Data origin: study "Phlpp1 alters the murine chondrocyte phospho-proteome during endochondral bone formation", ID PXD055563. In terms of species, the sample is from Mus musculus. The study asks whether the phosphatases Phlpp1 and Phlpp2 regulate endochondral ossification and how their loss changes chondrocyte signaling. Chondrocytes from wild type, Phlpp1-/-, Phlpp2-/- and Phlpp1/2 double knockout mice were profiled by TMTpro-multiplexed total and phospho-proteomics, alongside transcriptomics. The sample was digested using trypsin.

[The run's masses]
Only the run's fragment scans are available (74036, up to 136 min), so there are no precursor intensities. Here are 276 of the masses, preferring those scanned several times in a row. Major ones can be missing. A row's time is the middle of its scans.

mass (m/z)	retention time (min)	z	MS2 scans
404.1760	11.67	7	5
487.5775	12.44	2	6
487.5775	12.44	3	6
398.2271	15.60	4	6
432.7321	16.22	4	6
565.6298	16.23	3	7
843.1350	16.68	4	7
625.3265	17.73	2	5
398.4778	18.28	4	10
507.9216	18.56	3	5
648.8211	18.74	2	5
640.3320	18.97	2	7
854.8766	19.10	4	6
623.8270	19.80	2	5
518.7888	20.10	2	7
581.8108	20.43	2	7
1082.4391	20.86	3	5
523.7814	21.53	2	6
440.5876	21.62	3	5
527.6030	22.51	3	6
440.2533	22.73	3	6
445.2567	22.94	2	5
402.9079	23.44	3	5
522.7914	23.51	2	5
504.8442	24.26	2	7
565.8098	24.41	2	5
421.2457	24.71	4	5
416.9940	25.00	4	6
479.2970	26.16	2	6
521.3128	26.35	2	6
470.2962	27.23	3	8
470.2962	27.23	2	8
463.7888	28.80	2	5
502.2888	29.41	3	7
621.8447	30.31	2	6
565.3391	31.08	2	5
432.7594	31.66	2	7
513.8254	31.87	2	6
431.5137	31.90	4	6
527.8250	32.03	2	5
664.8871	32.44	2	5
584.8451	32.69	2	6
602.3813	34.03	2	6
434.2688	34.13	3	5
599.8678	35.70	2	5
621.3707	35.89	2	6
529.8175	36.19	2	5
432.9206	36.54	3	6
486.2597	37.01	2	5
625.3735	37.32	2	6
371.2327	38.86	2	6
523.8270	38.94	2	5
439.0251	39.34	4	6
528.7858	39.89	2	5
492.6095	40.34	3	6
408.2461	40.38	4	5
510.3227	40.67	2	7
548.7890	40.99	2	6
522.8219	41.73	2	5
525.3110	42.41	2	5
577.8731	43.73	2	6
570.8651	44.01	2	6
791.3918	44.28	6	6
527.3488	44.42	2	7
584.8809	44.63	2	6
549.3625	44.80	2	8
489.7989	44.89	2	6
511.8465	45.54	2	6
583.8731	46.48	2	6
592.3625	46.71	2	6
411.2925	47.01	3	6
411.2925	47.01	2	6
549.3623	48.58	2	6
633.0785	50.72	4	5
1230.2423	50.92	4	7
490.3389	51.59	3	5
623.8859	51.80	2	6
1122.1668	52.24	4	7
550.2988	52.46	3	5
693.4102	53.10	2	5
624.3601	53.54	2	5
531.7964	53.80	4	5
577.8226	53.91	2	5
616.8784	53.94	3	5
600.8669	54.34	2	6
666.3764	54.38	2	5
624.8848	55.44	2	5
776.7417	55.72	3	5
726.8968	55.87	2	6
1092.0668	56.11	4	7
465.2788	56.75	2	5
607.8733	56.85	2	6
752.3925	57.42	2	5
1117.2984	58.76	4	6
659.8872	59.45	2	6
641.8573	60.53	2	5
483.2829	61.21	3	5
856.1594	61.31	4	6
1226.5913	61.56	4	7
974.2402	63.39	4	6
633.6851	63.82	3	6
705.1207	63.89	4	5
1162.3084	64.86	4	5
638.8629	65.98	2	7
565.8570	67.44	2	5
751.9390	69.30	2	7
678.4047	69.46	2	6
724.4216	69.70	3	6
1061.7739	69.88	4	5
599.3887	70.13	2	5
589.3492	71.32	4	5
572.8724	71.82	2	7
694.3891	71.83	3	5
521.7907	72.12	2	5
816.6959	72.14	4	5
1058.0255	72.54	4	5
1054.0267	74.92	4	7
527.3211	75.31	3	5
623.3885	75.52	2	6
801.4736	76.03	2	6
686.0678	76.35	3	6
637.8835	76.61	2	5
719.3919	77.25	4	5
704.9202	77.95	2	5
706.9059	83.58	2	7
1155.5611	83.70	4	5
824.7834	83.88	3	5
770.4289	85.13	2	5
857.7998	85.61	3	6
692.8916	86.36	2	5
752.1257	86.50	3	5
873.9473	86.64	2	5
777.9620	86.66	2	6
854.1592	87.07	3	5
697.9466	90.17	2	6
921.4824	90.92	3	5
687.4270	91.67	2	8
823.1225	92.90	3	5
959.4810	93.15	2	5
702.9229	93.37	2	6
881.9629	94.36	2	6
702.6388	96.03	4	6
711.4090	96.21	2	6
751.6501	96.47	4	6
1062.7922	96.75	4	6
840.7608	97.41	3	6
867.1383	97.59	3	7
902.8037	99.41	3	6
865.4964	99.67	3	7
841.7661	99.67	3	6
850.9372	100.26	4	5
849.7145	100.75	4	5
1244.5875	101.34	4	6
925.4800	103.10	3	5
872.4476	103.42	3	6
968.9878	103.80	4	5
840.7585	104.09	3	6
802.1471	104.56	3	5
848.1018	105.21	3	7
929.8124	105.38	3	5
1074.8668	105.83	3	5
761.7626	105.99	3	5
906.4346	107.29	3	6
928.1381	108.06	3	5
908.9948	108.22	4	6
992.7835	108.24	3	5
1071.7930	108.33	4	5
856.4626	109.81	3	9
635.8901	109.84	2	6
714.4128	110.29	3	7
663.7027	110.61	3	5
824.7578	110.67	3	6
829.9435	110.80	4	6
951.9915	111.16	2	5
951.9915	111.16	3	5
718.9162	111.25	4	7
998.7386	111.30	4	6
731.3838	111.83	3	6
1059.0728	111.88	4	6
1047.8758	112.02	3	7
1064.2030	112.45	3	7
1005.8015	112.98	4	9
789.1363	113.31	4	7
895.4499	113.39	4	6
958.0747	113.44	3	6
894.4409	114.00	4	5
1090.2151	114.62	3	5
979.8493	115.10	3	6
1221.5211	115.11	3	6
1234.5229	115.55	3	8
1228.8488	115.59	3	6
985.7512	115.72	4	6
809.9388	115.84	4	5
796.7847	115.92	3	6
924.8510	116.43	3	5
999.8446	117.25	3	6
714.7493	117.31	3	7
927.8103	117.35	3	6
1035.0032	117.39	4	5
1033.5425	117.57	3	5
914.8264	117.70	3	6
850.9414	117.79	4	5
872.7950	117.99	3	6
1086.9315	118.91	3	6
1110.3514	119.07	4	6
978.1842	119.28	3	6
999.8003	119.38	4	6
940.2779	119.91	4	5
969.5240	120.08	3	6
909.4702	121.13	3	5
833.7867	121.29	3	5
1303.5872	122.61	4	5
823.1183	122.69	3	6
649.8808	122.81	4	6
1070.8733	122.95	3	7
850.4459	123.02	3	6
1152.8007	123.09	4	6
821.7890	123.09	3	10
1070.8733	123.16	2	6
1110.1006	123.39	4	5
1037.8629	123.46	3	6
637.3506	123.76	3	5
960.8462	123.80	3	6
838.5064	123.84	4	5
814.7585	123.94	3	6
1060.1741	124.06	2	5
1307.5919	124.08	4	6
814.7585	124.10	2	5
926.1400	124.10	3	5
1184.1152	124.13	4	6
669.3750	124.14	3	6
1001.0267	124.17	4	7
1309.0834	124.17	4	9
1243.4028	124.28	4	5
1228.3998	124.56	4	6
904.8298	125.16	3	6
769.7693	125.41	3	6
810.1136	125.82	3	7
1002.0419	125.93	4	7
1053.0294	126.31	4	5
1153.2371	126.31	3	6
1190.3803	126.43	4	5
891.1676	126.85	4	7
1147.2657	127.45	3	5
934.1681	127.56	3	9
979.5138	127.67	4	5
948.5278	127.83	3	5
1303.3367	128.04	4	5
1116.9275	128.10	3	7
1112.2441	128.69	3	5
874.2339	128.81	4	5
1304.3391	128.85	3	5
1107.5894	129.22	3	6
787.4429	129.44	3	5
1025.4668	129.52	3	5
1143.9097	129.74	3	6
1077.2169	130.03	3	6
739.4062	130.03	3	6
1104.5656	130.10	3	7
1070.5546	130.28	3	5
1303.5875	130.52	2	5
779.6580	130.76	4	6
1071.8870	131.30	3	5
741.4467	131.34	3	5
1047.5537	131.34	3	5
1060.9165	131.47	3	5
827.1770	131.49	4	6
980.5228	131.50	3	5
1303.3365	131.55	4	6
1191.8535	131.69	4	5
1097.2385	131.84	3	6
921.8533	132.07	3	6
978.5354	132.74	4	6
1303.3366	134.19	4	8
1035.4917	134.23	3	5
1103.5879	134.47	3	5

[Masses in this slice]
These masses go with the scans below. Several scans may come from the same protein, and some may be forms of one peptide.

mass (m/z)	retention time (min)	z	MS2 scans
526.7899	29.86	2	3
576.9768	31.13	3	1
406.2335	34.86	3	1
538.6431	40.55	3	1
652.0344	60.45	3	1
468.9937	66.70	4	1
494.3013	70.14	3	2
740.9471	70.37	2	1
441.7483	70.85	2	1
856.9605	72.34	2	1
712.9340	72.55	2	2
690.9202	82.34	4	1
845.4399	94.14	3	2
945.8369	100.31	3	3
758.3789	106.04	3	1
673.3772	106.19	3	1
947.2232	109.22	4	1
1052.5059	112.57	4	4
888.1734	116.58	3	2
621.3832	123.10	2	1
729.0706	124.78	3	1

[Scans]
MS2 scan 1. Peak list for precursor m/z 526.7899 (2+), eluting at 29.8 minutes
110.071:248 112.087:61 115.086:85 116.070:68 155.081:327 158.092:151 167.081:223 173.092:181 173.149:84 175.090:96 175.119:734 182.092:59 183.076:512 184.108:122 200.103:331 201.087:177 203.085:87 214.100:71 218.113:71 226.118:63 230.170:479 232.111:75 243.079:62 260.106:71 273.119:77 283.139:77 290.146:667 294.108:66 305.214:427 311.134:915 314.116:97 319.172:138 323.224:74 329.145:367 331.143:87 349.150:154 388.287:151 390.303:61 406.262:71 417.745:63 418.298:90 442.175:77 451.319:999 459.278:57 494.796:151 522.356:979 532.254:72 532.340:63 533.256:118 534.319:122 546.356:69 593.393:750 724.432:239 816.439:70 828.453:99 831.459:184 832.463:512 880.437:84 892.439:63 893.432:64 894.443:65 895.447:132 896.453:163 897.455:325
Fragment matches: 173.092: a2, 183.076: b2-18, 201.087: b2, 305.214: intact tag, 311.134: b3-18, 329.145: b3, 331.143: AQM internal, 442.175: b4-18, 451.319: y1, 522.356: y2, 593.393: y3, 724.432: y4
Top hit: EAQMAAK[+304.2071] (0.98)
Source protein: Stathmin (Stmn1, P54227)

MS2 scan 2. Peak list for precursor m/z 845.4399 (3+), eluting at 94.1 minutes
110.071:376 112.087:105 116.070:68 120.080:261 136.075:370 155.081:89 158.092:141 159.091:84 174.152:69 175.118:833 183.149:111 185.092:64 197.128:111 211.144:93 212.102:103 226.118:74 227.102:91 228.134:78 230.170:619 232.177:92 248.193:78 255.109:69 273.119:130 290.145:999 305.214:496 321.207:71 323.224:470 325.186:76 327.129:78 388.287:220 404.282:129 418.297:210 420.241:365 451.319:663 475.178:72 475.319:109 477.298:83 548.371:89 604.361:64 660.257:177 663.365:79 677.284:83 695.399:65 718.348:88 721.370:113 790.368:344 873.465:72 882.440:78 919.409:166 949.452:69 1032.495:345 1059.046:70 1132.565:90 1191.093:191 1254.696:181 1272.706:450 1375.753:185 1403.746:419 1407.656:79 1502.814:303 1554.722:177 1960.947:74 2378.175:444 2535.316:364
Fragment matches: 112.087: R-17 immonium, 120.080: F immonium, 158.092: y1-17, 175.118: y1, 228.134: LN internal, 273.119: y2-17, 290.145: y2, 305.214: intact tag, 420.241: b1, 475.178: y4-17, 660.257: y6-17, 677.284: y6, 790.368: y7, 919.409: y8, 1032.495: y9, 1254.696: b6-18, 1272.706: b6, 1375.753: a7, 1403.746: b7, 1502.814: b8
Top hit: [+304.2071]-DK[+304.2071]EFGSMVLELNASDDR (0.99)
Source protein: Replication factor C subunit 5 (Rfc5, Q9D0F6)

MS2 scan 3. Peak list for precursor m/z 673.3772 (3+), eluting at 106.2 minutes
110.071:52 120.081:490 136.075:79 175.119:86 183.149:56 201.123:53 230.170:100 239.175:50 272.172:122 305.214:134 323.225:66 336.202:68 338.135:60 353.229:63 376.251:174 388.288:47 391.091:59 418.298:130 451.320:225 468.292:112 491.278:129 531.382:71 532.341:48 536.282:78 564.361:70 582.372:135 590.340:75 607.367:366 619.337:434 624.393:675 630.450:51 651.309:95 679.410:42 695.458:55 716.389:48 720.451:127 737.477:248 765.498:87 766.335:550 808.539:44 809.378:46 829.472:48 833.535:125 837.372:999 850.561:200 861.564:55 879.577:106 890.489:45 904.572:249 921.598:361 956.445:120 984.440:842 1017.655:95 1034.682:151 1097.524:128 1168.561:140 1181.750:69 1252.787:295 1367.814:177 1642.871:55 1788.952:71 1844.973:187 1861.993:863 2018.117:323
Fragment matches: 120.081: F immonium, 175.119: y1, 272.172: y2, 305.214: intact tag, 353.229: PVR internal, 376.251: b1, 391.091: C[+57.0215]DD internal, 536.282: b2, 607.367: y5-17, 624.393: y5, 651.309: b3, 720.451: y6-17, 737.477: y6, 766.335: b4, 809.378: a5, 833.535: y7-17, 837.372: b5, 850.561: y7, 904.572: y8-17, 921.598: y8, 956.445: a6, 984.440: b6, 1017.655: y9-17, 1034.682: y9, 1097.524: b7, 1168.561: b8, 1181.750: y10, 1252.787: y11, 1367.814: y12, 1642.871: y14, 2018.117: parent
Top hit: [+304.2071]-AC[+57.0215]DDAFIALLPVRPR (0.99)
Source protein: Paternally-expressed gene 3 protein (Peg3, Q3URU2)

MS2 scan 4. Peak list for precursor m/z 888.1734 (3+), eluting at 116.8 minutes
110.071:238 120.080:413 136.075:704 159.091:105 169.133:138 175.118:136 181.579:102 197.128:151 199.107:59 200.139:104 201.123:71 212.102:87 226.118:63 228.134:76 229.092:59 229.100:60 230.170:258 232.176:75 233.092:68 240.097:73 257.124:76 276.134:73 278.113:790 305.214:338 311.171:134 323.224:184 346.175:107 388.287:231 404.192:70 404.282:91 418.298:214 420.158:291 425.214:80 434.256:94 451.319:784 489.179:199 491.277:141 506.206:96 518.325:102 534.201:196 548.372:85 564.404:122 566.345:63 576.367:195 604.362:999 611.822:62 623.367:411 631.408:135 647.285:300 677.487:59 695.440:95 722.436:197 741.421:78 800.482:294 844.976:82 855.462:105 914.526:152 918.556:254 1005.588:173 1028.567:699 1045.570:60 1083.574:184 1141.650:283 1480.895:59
Fragment matches: 120.080: F immonium, 169.133: PV-28 internal, 197.128: PV internal, 200.139: NI-28 internal, 201.123: IS internal, 228.134: NI internal, 229.092: NN internal, 257.124: QQ internal, 276.134: FQ internal, 305.214: intact tag, 311.171: PVN internal, 404.192: FQQ internal, 425.214: PVNN internal, 434.256: b1, 451.319: y1, 491.277: b2, 566.345: y2, 576.367: a3, 604.362: b3, 623.367: y3, 722.436: y4, 800.482: b5, 914.526: b6, 918.556: y6, 1005.588: y7, 1028.567: b7, 1141.650: b8
Top hit: [+304.2071]-EGLPVNNIFQQISPVVGDK[+304.2071] (0.99)
Source protein: Mediator of RNA polymerase II transcription subunit 16 (Med16, Q6PGF3)

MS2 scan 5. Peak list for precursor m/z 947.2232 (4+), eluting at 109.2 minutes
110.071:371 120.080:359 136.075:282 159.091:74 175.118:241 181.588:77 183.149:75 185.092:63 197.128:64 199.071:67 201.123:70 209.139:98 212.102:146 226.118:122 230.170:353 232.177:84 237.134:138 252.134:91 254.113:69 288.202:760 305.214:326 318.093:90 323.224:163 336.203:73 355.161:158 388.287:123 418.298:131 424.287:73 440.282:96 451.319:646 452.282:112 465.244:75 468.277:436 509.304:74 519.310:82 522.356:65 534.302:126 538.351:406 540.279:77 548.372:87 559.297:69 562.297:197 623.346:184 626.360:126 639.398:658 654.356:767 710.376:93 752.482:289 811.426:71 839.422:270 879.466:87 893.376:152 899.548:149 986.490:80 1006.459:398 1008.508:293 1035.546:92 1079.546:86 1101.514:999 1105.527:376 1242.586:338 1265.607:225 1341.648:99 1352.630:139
Fragment matches: 120.080: F immonium, 252.134: PPG internal, 305.214: intact tag, 318.093: SDD internal, 424.287: a1, 451.319: y1, 452.282: b1, 465.244: PGPNV internal, 509.304: b2, 538.351: y2, 562.297: PPGPNV internal, 623.346: b3, 639.398: y3, 710.376: b4, 752.482: y4, 811.426: a5, 839.422: b5, 899.548: y5, 986.490: b6, 1101.514: b7, 1352.630: b10
Top hit: [+304.2071]-FGNSEFDPPGPNVATTTVSDDVSM[+15.9949]TFITSK[+304.2071] (0.90)
Source protein: Eukaryotic translation initiation factor 3 subunit G (Eif3g, Q9Z1D1)
Likely co-fragmented peptide: [+304.2071]-YWPQEAGEYAVHVLC[+57.0215]NSEDIR/3 at m/z 947.46, with 175.118: y1, 288.202: y2, 654.356: b2, 879.466: b4, 893.376: y7, 1006.459: y8, 1008.508: b5, 1079.546: b6, 1105.527: y9, 1242.586: y10, 1265.607: b8, 1341.648: y11

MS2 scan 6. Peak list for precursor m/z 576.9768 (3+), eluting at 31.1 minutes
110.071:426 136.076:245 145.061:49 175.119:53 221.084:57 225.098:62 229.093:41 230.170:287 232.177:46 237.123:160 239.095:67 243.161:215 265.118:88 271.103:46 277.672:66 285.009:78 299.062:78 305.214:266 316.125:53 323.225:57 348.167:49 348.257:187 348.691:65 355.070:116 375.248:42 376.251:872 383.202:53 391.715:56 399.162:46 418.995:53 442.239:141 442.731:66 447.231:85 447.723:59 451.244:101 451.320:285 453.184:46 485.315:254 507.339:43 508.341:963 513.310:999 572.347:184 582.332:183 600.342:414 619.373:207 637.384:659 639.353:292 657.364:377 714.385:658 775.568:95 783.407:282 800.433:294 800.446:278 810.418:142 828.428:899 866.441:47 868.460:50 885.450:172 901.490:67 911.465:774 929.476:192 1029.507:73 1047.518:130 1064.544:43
Fragment matches: 110.071: H immonium, 136.076: Y immonium, 145.061: SG internal, 225.098: HS internal, 229.093: GGN internal, 237.123: TY-28 internal, 265.118: TY internal, 305.214: intact tag, 316.125: SGGN internal, 348.257: a1, 348.691: b5-18^2, 376.251: b1, 451.320: y1, 485.315: a2, 508.341: y2, 513.310: b2, 572.347: a3, 582.332: b3-18, 600.342: b3, 619.373: y3-18, 637.384: y3, 639.353: b4-18, 657.364: b4, 714.385: b5, 800.433: a6, 800.446: y4, 810.418: b6-18, 828.428: b6, 901.490: y5, 911.465: b7-18, 929.476: b7
Top hit: [+304.2071]-AHSGGNTYEGK[+304.2071] (0.99)
Source protein: Paternally-expressed gene 3 protein (Peg3, Q3URU2)

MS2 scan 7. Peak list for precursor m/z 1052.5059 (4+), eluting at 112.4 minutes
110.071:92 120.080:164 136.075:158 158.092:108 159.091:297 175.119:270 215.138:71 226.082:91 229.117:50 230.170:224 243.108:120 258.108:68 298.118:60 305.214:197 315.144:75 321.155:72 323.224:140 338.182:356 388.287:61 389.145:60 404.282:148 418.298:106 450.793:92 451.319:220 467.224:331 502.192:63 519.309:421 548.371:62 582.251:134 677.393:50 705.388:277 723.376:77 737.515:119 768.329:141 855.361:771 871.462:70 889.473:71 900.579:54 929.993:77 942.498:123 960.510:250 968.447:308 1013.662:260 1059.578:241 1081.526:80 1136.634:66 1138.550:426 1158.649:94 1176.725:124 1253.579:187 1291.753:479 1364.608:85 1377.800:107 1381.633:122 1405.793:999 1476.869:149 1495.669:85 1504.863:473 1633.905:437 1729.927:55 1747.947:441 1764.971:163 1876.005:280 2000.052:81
Fragment matches: 120.080: F immonium, 136.075: Y immonium, 158.092: y1-17, 159.091: W immonium, 175.119: y1, 229.117: VE internal, 243.108: NQ internal, 258.108: QE internal, 305.214: intact tag, 315.144: QW internal, 321.155: y2-17, 338.182: y2, 389.145: SWD internal, 450.793: b2^2, 467.224: y3, 582.251: y4, 737.515: b1, 768.329: y5, 855.361: y6, 900.579: b2, 929.993: b10-17^2, 968.447: y7, 1013.662: b3, 1081.526: y8, 1138.550: y9, 1176.725: b4, 1253.579: y10, 1291.753: b5, 1364.608: y11-17, 1377.800: a6, 1381.633: y11, 1405.793: b6, 1476.869: a7, 1495.669: y12, 1504.863: b7, 1633.905: b8, 1729.927: b9-18, 1747.947: b9, 1876.005: b10
Top hit: [+304.2071]-K[+304.2071]YIYDNVENQWQEFDMNQDGLISWDEYR (0.99)
Source protein: Calumenin (Calu, Q6XLQ8)

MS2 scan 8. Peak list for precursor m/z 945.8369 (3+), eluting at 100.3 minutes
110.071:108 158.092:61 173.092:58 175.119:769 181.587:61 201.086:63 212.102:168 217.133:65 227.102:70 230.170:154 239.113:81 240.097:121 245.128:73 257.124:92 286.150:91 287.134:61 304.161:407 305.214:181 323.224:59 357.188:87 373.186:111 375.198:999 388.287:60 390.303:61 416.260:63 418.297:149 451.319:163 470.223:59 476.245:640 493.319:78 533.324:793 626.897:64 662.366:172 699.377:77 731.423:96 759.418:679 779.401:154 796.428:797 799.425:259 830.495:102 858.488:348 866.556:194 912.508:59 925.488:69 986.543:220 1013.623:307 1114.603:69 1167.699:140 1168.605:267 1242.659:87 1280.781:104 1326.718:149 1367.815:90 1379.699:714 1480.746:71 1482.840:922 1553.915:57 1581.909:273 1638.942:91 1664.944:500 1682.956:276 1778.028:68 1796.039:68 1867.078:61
Fragment matches: 158.092: y1-17, 175.119: y1, 212.102: PN internal, 217.133: PF-28 internal, 227.102: PE internal, 245.128: PF internal, 257.124: QQ internal, 305.214: intact tag, 373.186: PFQ internal, 390.303: a1, 416.260: y3, 418.297: b1, 533.324: b2, 699.377: y6, 731.423: a4, 759.418: b4, 779.401: y7-17, 796.428: y7, 830.495: a5, 858.488: b5, 986.543: b6, 1114.603: b7, 1168.605: y10, 1242.659: b8, 1379.699: y12, 1480.746: y13
Top hit: [+304.2071]-LDPEVQQQLTPNPFQPGPEQLR (0.99)
Source protein: Cell growth regulator with EF hand domain protein 1 (Cgref1, Q8R1U2)

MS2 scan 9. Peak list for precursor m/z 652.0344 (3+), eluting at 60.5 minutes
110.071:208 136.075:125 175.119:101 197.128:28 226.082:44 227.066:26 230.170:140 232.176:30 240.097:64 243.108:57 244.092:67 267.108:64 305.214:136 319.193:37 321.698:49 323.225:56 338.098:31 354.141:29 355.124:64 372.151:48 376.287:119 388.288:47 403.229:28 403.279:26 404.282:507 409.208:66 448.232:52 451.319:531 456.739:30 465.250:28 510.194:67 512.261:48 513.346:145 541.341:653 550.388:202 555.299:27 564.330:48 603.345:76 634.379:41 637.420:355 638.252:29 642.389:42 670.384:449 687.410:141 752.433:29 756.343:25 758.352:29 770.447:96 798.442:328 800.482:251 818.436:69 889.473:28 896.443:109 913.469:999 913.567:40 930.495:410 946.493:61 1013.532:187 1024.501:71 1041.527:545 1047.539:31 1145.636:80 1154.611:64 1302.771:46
Fragment matches: 110.071: H immonium, 136.075: Y immonium, 244.092: QD internal, 267.108: HE internal, 305.214: intact tag, 372.151: QDQ internal, 376.287: a1, 404.282: b1, 448.232: b5-18^2, 451.319: y1, 510.194: HEQD internal, 512.261: b6-18^2, 513.346: a2, 541.341: b2, 550.388: y2, 637.420: y3, 642.389: a3, 670.384: b3, 770.447: a4, 798.442: b4, 800.482: y4, 896.443: b5-17, 913.469: b5, 913.567: y5, 1013.532: a6, 1024.501: b6-17, 1041.527: b6, 1154.611: b7
Top hit: [+304.2071]-VHEQDQLYSVK[+304.2071] (0.99)
Source protein: Paternally-expressed gene 3 protein (Peg3, Q3URU2)

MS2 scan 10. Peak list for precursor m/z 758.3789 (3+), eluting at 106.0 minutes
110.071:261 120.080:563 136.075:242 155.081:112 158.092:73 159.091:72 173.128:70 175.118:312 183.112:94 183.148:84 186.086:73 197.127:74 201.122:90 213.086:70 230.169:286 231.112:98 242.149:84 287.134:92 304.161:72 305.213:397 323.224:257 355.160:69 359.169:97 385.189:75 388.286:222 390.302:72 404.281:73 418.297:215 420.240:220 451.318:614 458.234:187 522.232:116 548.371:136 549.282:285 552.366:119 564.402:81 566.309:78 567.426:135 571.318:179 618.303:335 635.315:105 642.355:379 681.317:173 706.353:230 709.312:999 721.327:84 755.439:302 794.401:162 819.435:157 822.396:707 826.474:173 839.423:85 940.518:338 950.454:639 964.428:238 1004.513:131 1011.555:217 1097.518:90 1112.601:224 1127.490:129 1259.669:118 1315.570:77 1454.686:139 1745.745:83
Fragment matches: 120.080: F immonium, 158.092: y1-17, 175.118: y1, 186.086: AN internal, 242.149: LQ internal, 287.134: y2-17, 304.161: y2, 305.213: intact tag, 420.240: b1, 458.234: y4-64, 522.232: y4, 549.282: b2, 571.318: y5-64, 635.315: y5, 642.355: y6-64, 681.317: a3, 706.353: y6, 709.312: b3, 755.439: y7-64, 794.401: a4, 819.435: y7, 822.396: b4, 826.474: y8-64, 940.518: y9-64, 950.454: b5, 1004.513: y9, 1011.555: y10-64, 1097.518: b6, 1112.601: y11-64, 1259.669: y12-64, 1454.686: b10
Top hit: [+304.2071]-DEC[+57.0215]LQFTANALALAM[+15.9949]ER (0.99)
Source protein: Proteasome subunit beta type-6 (Psmb6, Q60692)

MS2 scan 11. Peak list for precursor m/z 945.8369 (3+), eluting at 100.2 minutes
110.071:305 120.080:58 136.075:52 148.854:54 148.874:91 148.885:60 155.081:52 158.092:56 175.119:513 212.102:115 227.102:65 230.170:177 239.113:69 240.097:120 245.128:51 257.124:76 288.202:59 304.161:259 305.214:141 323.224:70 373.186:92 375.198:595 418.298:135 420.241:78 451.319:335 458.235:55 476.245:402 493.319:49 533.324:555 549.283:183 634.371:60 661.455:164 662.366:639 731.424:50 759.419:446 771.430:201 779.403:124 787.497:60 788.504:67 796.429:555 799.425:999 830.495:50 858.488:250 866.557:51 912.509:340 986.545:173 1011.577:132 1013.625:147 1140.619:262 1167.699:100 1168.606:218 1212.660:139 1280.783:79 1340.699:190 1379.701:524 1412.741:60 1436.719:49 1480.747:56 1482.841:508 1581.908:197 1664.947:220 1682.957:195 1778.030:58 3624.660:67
The same precursor as scan 8 and at about the same time. Shared peaks include that scan's b4, b5, b6, y1, y7, y10, y12 and y13.
Fragment matches: 120.080: F immonium, 158.092: y1-17, 175.119: y1, 288.202: y2, 305.214: intact tag, 373.186: PFQ internal, 418.298: b1, 533.324: b2, 731.424: a4, 759.419: b4, 779.403: y7-17, 796.429: y7, 830.495: a5, 858.488: b5, 986.545: b6, 1168.606: y10, 1379.701: y12, 1480.747: y13
Top hit: [+304.2071]-LDPEVQQQLTPNPFQPGPEQLR (0.98)
Source protein: Cell growth regulator with EF hand domain protein 1 (Cgref1, Q8R1U2)

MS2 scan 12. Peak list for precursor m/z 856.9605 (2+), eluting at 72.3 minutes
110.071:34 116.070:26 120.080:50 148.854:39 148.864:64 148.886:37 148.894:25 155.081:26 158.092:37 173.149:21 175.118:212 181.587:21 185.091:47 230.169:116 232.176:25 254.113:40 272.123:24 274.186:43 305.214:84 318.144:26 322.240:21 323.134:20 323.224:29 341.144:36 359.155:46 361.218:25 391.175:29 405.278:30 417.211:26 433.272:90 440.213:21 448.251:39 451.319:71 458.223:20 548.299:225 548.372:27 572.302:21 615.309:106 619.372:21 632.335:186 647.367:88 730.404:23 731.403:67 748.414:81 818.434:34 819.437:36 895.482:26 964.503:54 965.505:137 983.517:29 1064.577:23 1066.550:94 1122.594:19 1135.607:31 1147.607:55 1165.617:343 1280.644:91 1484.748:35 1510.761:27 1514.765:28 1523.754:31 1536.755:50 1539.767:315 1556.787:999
Fragment matches: 120.080: F immonium, 158.092: y1-17, 175.118: y1, 185.091: PS internal, 254.113: PSS-18 internal, 272.123: PSS internal, 274.186: y2, 305.214: intact tag, 359.155: PSSS internal, 361.218: y3, 405.278: a1, 433.272: b1, 448.251: y4, 458.223: PSSSV internal, 548.299: b2, 615.309: y6-17, 619.372: a3, 632.335: y6, 647.367: b3, 730.404: b4-18, 731.403: y7, 748.414: b4, 818.434: y8, 819.437: y8+i, 895.482: b5, 964.503: b6-18, 965.505: y9, 1066.550: y10, 1147.607: y11-18, 1165.617: y11, 1280.644: y12
Top hit: [+304.2071]-QDVTFSVPSSSVR (0.99)
Source protein: Paternally-expressed gene 3 protein (Peg3, Q3URU2)

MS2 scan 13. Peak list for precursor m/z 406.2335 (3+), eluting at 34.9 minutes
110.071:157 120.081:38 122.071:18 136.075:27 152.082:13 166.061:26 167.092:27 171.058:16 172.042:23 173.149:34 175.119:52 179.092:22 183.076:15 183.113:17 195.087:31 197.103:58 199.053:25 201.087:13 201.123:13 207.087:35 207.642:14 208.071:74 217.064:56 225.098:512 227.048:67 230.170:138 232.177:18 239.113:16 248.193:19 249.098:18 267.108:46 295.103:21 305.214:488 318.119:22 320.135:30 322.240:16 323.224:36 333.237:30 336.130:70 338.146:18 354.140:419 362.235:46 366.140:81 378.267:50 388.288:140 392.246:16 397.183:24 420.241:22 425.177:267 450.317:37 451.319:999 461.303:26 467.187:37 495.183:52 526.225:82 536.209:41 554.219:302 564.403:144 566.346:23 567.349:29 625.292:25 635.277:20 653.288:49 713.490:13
Fragment matches: 110.071: H immonium, 183.076: EA-18 internal, 197.103: a2, 201.087: EA internal, 207.087: b2-18, 225.098: b2, 239.113: HE-28 internal, 249.098: HE-18 internal, 267.108: HE internal, 305.214: intact tag, 320.135: HEA-18 internal, 336.130: b3-18, 338.146: HEA internal, 354.140: b3, 397.183: a4, 425.177: b4, 451.319: y1, 467.187: HEAE internal, 526.225: a5, 536.209: b5-18, 554.219: b5, 564.403: y2, 625.292: a6, 635.277: b6-18, 653.288: b6
Top hit: SHEAEVLK[+304.2071] (0.99)
Source protein: Stathmin (Stmn1, P54227)

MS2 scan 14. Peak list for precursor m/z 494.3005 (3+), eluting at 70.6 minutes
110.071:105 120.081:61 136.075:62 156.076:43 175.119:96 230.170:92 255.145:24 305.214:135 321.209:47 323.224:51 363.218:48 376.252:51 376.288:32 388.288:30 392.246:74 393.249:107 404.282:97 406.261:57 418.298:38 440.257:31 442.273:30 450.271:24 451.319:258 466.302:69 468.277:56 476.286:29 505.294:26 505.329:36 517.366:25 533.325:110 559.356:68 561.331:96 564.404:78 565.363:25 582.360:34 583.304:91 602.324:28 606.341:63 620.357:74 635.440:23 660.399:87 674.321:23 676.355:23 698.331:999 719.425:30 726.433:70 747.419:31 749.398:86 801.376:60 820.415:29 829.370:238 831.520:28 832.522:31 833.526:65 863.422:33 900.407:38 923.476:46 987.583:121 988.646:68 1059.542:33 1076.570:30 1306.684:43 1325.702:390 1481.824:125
Fragment matches: 305.214: intact tag, 392.246: b1, 451.319: y1, 505.329: b2, 564.404: y2, 620.357: b3, 635.440: y3, 749.398: b4
Top hit: [+304.2071]-SLDEPALK[+304.2071] (0.90)
Source protein: Mediator of RNA polymerase II transcription subunit 16 (Med16, Q6PGF3)

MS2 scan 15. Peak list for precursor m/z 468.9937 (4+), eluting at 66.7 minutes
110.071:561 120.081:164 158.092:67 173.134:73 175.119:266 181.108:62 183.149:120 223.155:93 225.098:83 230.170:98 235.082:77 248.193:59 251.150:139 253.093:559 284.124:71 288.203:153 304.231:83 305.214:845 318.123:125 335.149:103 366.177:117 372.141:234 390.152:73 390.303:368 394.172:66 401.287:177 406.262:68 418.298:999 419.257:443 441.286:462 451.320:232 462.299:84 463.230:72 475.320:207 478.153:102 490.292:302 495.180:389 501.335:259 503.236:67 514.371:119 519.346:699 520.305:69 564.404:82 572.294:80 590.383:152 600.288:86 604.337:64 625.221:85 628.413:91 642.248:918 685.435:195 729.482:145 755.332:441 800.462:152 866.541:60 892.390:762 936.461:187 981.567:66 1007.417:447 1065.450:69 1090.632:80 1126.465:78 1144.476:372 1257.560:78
Fragment matches: 110.071: H immonium, 120.081: F immonium, 158.092: y1-17, 175.119: y1, 223.155: IH-28 internal, 225.098: HD-28 internal, 251.150: IH internal, 253.093: HD internal, 305.214: intact tag, 318.123: y2-17, 335.149: y2, 366.177: IHD internal, 390.152: HDH internal, 390.303: a1, 418.298: b1, 463.230: PIHD internal, 478.153: y3-17, 495.180: y3, 501.335: b2-18, 503.236: IHDH internal, 519.346: b2, 600.288: PIHDH internal, 625.221: y4-17, 642.248: y4, 729.482: b4, 755.332: y5, 866.541: b5, 892.390: y6, 981.567: b6, 1007.417: y7, 1126.465: y8-18, 1144.476: y8, 1257.560: y9
Top hit: [+304.2071]-LTPIHDHIFC[+57.0215]C[+57.0215]R (0.99)
Source protein: Proteasome subunit beta type-6 (Psmb6, Q60692)

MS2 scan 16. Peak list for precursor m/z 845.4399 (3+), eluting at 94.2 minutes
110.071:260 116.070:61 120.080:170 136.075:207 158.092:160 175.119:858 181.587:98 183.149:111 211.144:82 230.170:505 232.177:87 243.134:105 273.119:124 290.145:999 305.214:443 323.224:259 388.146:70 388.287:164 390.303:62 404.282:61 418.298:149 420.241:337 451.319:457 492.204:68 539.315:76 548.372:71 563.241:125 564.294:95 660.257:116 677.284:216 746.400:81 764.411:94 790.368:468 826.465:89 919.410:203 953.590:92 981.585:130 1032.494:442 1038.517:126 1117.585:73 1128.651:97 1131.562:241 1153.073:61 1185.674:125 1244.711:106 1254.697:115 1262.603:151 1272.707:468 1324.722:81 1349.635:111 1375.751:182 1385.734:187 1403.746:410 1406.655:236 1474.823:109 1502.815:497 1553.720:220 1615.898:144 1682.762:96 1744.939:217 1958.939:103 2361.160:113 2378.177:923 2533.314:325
The same precursor as scan 2 and at about the same time. Recurring here: scan 2's b7, b8, y1, y2, y6, y7, y8 and y9.
Fragment matches: 120.080: F immonium, 158.092: y1-17, 175.119: y1, 243.134: LE internal, 273.119: y2-17, 290.145: y2, 305.214: intact tag, 388.146: y3-17, 420.241: b1, 492.204: y4, 563.241: y5, 660.257: y6-17, 677.284: y6, 790.368: y7, 919.410: y8, 953.590: a3, 981.585: b3, 1032.494: y9, 1128.651: b4, 1131.562: y10, 1185.674: b5, 1244.711: a6, 1254.697: b6-18, 1262.603: y11, 1272.707: b6, 1349.635: y12, 1375.751: a7, 1385.734: b7-18, 1403.746: b7, 1406.655: y13, 1474.823: a8, 1502.815: b8, 1553.720: y14, 1615.898: b9, 1682.762: y15, 1744.939: b10
Top hit: [+304.2071]-DK[+304.2071]EFGSMVLELNASDDR (0.99)
Source protein: Replication factor C subunit 5 (Rfc5, Q9D0F6)

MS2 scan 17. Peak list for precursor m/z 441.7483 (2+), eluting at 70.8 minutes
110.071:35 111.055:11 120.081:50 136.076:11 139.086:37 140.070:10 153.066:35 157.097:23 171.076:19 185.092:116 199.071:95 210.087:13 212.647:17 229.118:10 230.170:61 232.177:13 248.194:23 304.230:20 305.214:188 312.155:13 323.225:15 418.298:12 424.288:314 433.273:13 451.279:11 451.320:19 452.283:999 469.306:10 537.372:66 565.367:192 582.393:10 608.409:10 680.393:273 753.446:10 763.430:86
Fragment matches: none
Top hit: none found

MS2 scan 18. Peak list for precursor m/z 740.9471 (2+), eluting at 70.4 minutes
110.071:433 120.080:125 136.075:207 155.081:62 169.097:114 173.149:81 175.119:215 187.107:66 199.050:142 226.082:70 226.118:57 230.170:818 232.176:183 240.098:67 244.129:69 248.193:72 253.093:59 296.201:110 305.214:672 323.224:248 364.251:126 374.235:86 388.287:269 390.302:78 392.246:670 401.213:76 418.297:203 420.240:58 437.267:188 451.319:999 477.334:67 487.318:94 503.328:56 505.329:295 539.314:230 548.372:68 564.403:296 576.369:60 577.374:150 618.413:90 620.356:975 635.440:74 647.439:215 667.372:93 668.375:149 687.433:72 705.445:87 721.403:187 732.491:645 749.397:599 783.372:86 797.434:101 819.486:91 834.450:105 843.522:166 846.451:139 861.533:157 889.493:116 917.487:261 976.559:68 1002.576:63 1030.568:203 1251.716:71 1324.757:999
The same neutral mass as scan 14, at another charge and at about the same time. Shared peaks include that scan's b1, b2, b3, b4, y1, y2 and y3.
Fragment matches: 169.097: PA internal, 305.214: intact tag, 364.251: a1, 392.246: b1, 451.319: y1, 477.334: a2, 487.318: b2-18, 505.329: b2, 564.403: y2, 618.413: y3-17, 620.356: b3, 635.440: y3, 721.403: a4, 732.491: y4, 749.397: b4, 843.522: y5-18, 846.451: b5, 861.533: y5, 889.493: a6, 917.487: b6, 976.559: y6, 1002.576: a7, 1030.568: b7
Top hit: [+304.2071]-SLDEPALK[+304.2071] (0.99)
Source protein: Mediator of RNA polymerase II transcription subunit 16 (Med16, Q6PGF3)

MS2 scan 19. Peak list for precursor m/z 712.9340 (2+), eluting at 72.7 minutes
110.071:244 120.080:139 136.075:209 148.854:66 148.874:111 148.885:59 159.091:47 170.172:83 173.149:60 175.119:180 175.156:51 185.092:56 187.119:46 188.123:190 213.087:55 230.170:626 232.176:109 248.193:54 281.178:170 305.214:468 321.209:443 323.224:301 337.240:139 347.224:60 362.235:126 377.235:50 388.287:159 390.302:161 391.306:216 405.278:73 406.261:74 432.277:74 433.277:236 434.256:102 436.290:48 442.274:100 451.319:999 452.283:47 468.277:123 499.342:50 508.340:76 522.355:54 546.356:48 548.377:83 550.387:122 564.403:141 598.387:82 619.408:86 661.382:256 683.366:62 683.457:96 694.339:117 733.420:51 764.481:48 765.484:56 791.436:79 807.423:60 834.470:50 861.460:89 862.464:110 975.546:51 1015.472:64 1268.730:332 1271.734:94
Fragment matches: 305.214: intact tag, 362.235: b1, 405.278: a2, 451.319: y1, 546.356: b3, 564.403: y2, 661.382: b4, 764.481: y4, 861.460: b6
Top hit: [+304.2071]-GALDAELK[+304.2071] (0.98)

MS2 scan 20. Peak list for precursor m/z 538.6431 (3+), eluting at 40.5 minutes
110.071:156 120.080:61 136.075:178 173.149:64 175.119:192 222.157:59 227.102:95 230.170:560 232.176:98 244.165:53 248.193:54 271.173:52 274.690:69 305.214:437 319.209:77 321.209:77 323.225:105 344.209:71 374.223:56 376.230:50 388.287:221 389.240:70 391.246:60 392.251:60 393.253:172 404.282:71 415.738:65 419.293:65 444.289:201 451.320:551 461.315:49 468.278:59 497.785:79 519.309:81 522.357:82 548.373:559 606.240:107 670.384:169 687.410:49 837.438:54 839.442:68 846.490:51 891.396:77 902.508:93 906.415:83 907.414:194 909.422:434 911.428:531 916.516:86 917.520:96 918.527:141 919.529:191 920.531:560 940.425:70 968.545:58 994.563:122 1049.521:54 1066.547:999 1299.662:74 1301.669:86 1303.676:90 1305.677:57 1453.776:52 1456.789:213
Fragment matches: 136.075: Y immonium, 271.173: b2-17^2, 274.690: y2^2, 305.214: intact tag, 344.209: b3^2, 451.320: y1, 461.315: b1, 548.373: y2, 606.240: PEYTD internal, 670.384: b3-17, 687.410: b3, 1049.521: b6-17, 1066.547: b6
Top hit: [+304.2071]-RPEYTDPK[+304.2071] (0.85)
Source protein: B9 domain-containing protein 1 (B9d1, Q9R1S0)

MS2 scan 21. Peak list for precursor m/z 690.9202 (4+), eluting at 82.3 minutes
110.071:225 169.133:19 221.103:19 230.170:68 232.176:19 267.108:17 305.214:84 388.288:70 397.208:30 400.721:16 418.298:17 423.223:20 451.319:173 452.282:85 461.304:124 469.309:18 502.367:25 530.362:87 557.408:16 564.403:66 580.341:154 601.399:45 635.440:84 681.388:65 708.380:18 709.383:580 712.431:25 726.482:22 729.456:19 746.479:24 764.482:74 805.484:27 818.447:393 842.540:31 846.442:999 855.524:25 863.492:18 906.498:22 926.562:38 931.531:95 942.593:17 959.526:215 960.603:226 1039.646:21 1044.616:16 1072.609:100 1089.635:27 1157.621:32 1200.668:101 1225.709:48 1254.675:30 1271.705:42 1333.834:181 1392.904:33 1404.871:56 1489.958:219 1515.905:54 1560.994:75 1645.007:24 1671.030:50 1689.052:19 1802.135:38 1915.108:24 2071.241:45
Fragment matches: 110.071: H immonium, 267.108: EH internal, 305.214: intact tag, 397.208: PVEA internal, 451.319: y1, 452.282: b1, 502.367: PK[+304.2071]-28 internal, 530.362: PK[+304.2071] internal, 564.403: y2, 580.341: b2, 601.399: APK[+304.2071] internal, 635.440: y3, 681.388: a3, 709.383: b3, 726.482: PK[+304.2071]PV internal, 729.456: QAPK[+304.2071] internal, 746.479: y4-18, 764.482: y4, 818.447: a4, 846.442: b4, 855.524: PK[+304.2071]PVE internal, 926.562: PK[+304.2071]PVEA internal, 931.531: a5, 942.593: y6-18, 959.526: b5, 960.603: y6, 1044.616: a6, 1072.609: b6, 1200.668: b7, 1254.675: b8-17, 1271.705: b8, 1392.904: y7, 1489.958: y8, 1560.994: y9, 1671.030: y10-18, 1689.052: y10, 1802.135: y11
Top hit: [+304.2071]-FQEHIIQAPK[+304.2071]PVEAIK[+304.2071] (0.99)
Source protein: Cysteine and histidine-rich domain-containing protein 1 (Chordc1, Q9D1P4)

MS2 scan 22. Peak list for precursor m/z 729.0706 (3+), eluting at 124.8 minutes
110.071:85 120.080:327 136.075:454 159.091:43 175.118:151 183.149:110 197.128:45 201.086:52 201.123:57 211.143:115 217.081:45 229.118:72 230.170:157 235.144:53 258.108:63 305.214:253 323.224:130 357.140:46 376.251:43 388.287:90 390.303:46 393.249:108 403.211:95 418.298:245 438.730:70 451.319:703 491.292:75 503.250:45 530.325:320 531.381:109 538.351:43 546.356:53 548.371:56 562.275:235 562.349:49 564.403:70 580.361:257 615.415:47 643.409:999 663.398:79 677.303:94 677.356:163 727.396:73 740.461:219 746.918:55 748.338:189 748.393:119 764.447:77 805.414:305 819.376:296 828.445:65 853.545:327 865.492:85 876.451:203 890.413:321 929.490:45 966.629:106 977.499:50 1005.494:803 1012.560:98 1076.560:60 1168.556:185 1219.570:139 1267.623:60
Fragment matches: 175.118: y1, 258.108: AAD internal, 305.214: intact tag, 530.325: b3, 562.275: y4, 615.415: a4, 643.409: b4, 677.303: y5, 740.461: b5, 748.338: y6, 819.376: y7, 828.445: y15^2, 853.545: b6, 890.413: y8, 966.629: b7, 1219.570: y11
Top hit: [+304.2071]-PGALPLLSELAAADNC[+57.0215]LR (0.99)
Source protein: Leucine-rich repeat-containing protein 47 (Lrrc47, Q505F5)

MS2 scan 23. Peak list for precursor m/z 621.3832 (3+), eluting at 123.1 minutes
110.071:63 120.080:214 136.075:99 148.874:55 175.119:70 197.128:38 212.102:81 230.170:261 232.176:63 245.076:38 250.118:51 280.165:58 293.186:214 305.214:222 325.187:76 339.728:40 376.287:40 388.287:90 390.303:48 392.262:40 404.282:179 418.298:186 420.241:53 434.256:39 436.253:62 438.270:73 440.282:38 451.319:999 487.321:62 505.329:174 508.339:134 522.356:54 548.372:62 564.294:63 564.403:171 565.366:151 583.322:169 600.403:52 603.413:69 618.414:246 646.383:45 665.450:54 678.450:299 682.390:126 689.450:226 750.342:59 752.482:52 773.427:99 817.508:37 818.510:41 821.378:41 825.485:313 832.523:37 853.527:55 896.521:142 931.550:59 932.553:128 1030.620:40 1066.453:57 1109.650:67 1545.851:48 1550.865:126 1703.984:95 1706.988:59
Fragment matches: 120.080: F immonium, 305.214: intact tag, 390.303: a1, 418.298: b1, 451.319: y1, 564.403: y2, 565.366: b2, 665.450: y3, 678.450: b3, 752.482: y4, 825.485: b4, 832.523: b5-64, 853.527: y5, 896.521: b5
Top hit: [+304.2071]-LFLM[+15.9949]AITSTLK[+304.2071] (0.99)
Source protein: Mediator of RNA polymerase II transcription subunit 16 (Med16, Q6PGF3)

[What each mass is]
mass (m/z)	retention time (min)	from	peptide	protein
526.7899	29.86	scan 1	EAQMAAK[+304.2071]	Stmn1
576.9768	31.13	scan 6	[+304.2071]-AHSGGNTYEGK[+304.2071]	Peg3
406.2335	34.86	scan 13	SHEAEVLK[+304.2071]	Stmn1
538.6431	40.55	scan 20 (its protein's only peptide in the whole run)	[+304.2071]-RPEYTDPK[+304.2071]	B9d1 (rests on one peptide)
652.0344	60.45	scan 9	[+304.2071]-VHEQDQLYSVK[+304.2071]	Peg3
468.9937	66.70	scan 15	[+304.2071]-LTPIHDHIFC[+57.0215]C[+57.0215]R	Psmb6
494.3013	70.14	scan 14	[+304.2071]-SLDEPALK[+304.2071]	Med16
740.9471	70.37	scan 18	[+304.2071]-SLDEPALK[+304.2071]	Med16
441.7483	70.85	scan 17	unlabelled	-
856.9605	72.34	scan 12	[+304.2071]-QDVTFSVPSSSVR	Peg3
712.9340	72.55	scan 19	[+304.2071]-GALDAELK[+304.2071]	-
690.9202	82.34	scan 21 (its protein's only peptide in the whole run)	[+304.2071]-FQEHIIQAPK[+304.2071]PVEAIK[+304.2071]	Chordc1 (rests on one peptide)
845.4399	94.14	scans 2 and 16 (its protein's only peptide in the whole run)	[+304.2071]-DK[+304.2071]EFGSMVLELNASDDR	Rfc5 (rests on one peptide)
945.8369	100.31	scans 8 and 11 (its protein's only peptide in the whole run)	[+304.2071]-LDPEVQQQLTPNPFQPGPEQLR	Cgref1 (rests on one peptide)
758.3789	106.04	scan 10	[+304.2071]-DEC[+57.0215]LQFTANALALAM[+15.9949]ER	Psmb6
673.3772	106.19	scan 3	[+304.2071]-AC[+57.0215]DDAFIALLPVRPR	Peg3
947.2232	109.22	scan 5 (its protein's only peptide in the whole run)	[+304.2071]-FGNSEFDPPGPNVATTTVSDDVSM[+15.9949]TFITSK[+304.2071]	Eif3g (rests on one peptide)
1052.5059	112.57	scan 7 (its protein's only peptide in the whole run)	[+304.2071]-K[+304.2071]YIYDNVENQWQEFDMNQDGLISWDEYR	Calu (rests on one peptide)
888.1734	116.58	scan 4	[+304.2071]-EGLPVNNIFQQISPVVGDK[+304.2071]	Med16
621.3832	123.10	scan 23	[+304.2071]-LFLM[+15.9949]AITSTLK[+304.2071]	Med16
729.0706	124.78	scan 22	[+304.2071]-PGALPLLSELAAADNC[+57.0215]LR	Lrrc47

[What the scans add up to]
- Scans 1 and 13: 2 peptides of Stathmin (Stmn1, P54227). These scans cover residues 63-70 and 113-119 of its 149 residues.
- Scans 3, 6, 9 and 12: 4 peptides of Paternally-expressed gene 3 protein (Peg3, Q3URU2). These scans cover residues 704-714, 798-810 and 1168-1193 of its 1571 residues.
- Scans 4, 14, 18 and 23: 3 peptides of Mediator of RNA polymerase II transcription subunit 16 (Med16, Q6PGF3). These scans cover residues 302-320, 400-407 and 538-548 of its 828 residues.
- Scans 10 and 15: 2 peptides of Proteasome subunit beta type-6 (Psmb6, Q60692). These scans cover residues 67-78 and 183-199 of its 238 residues.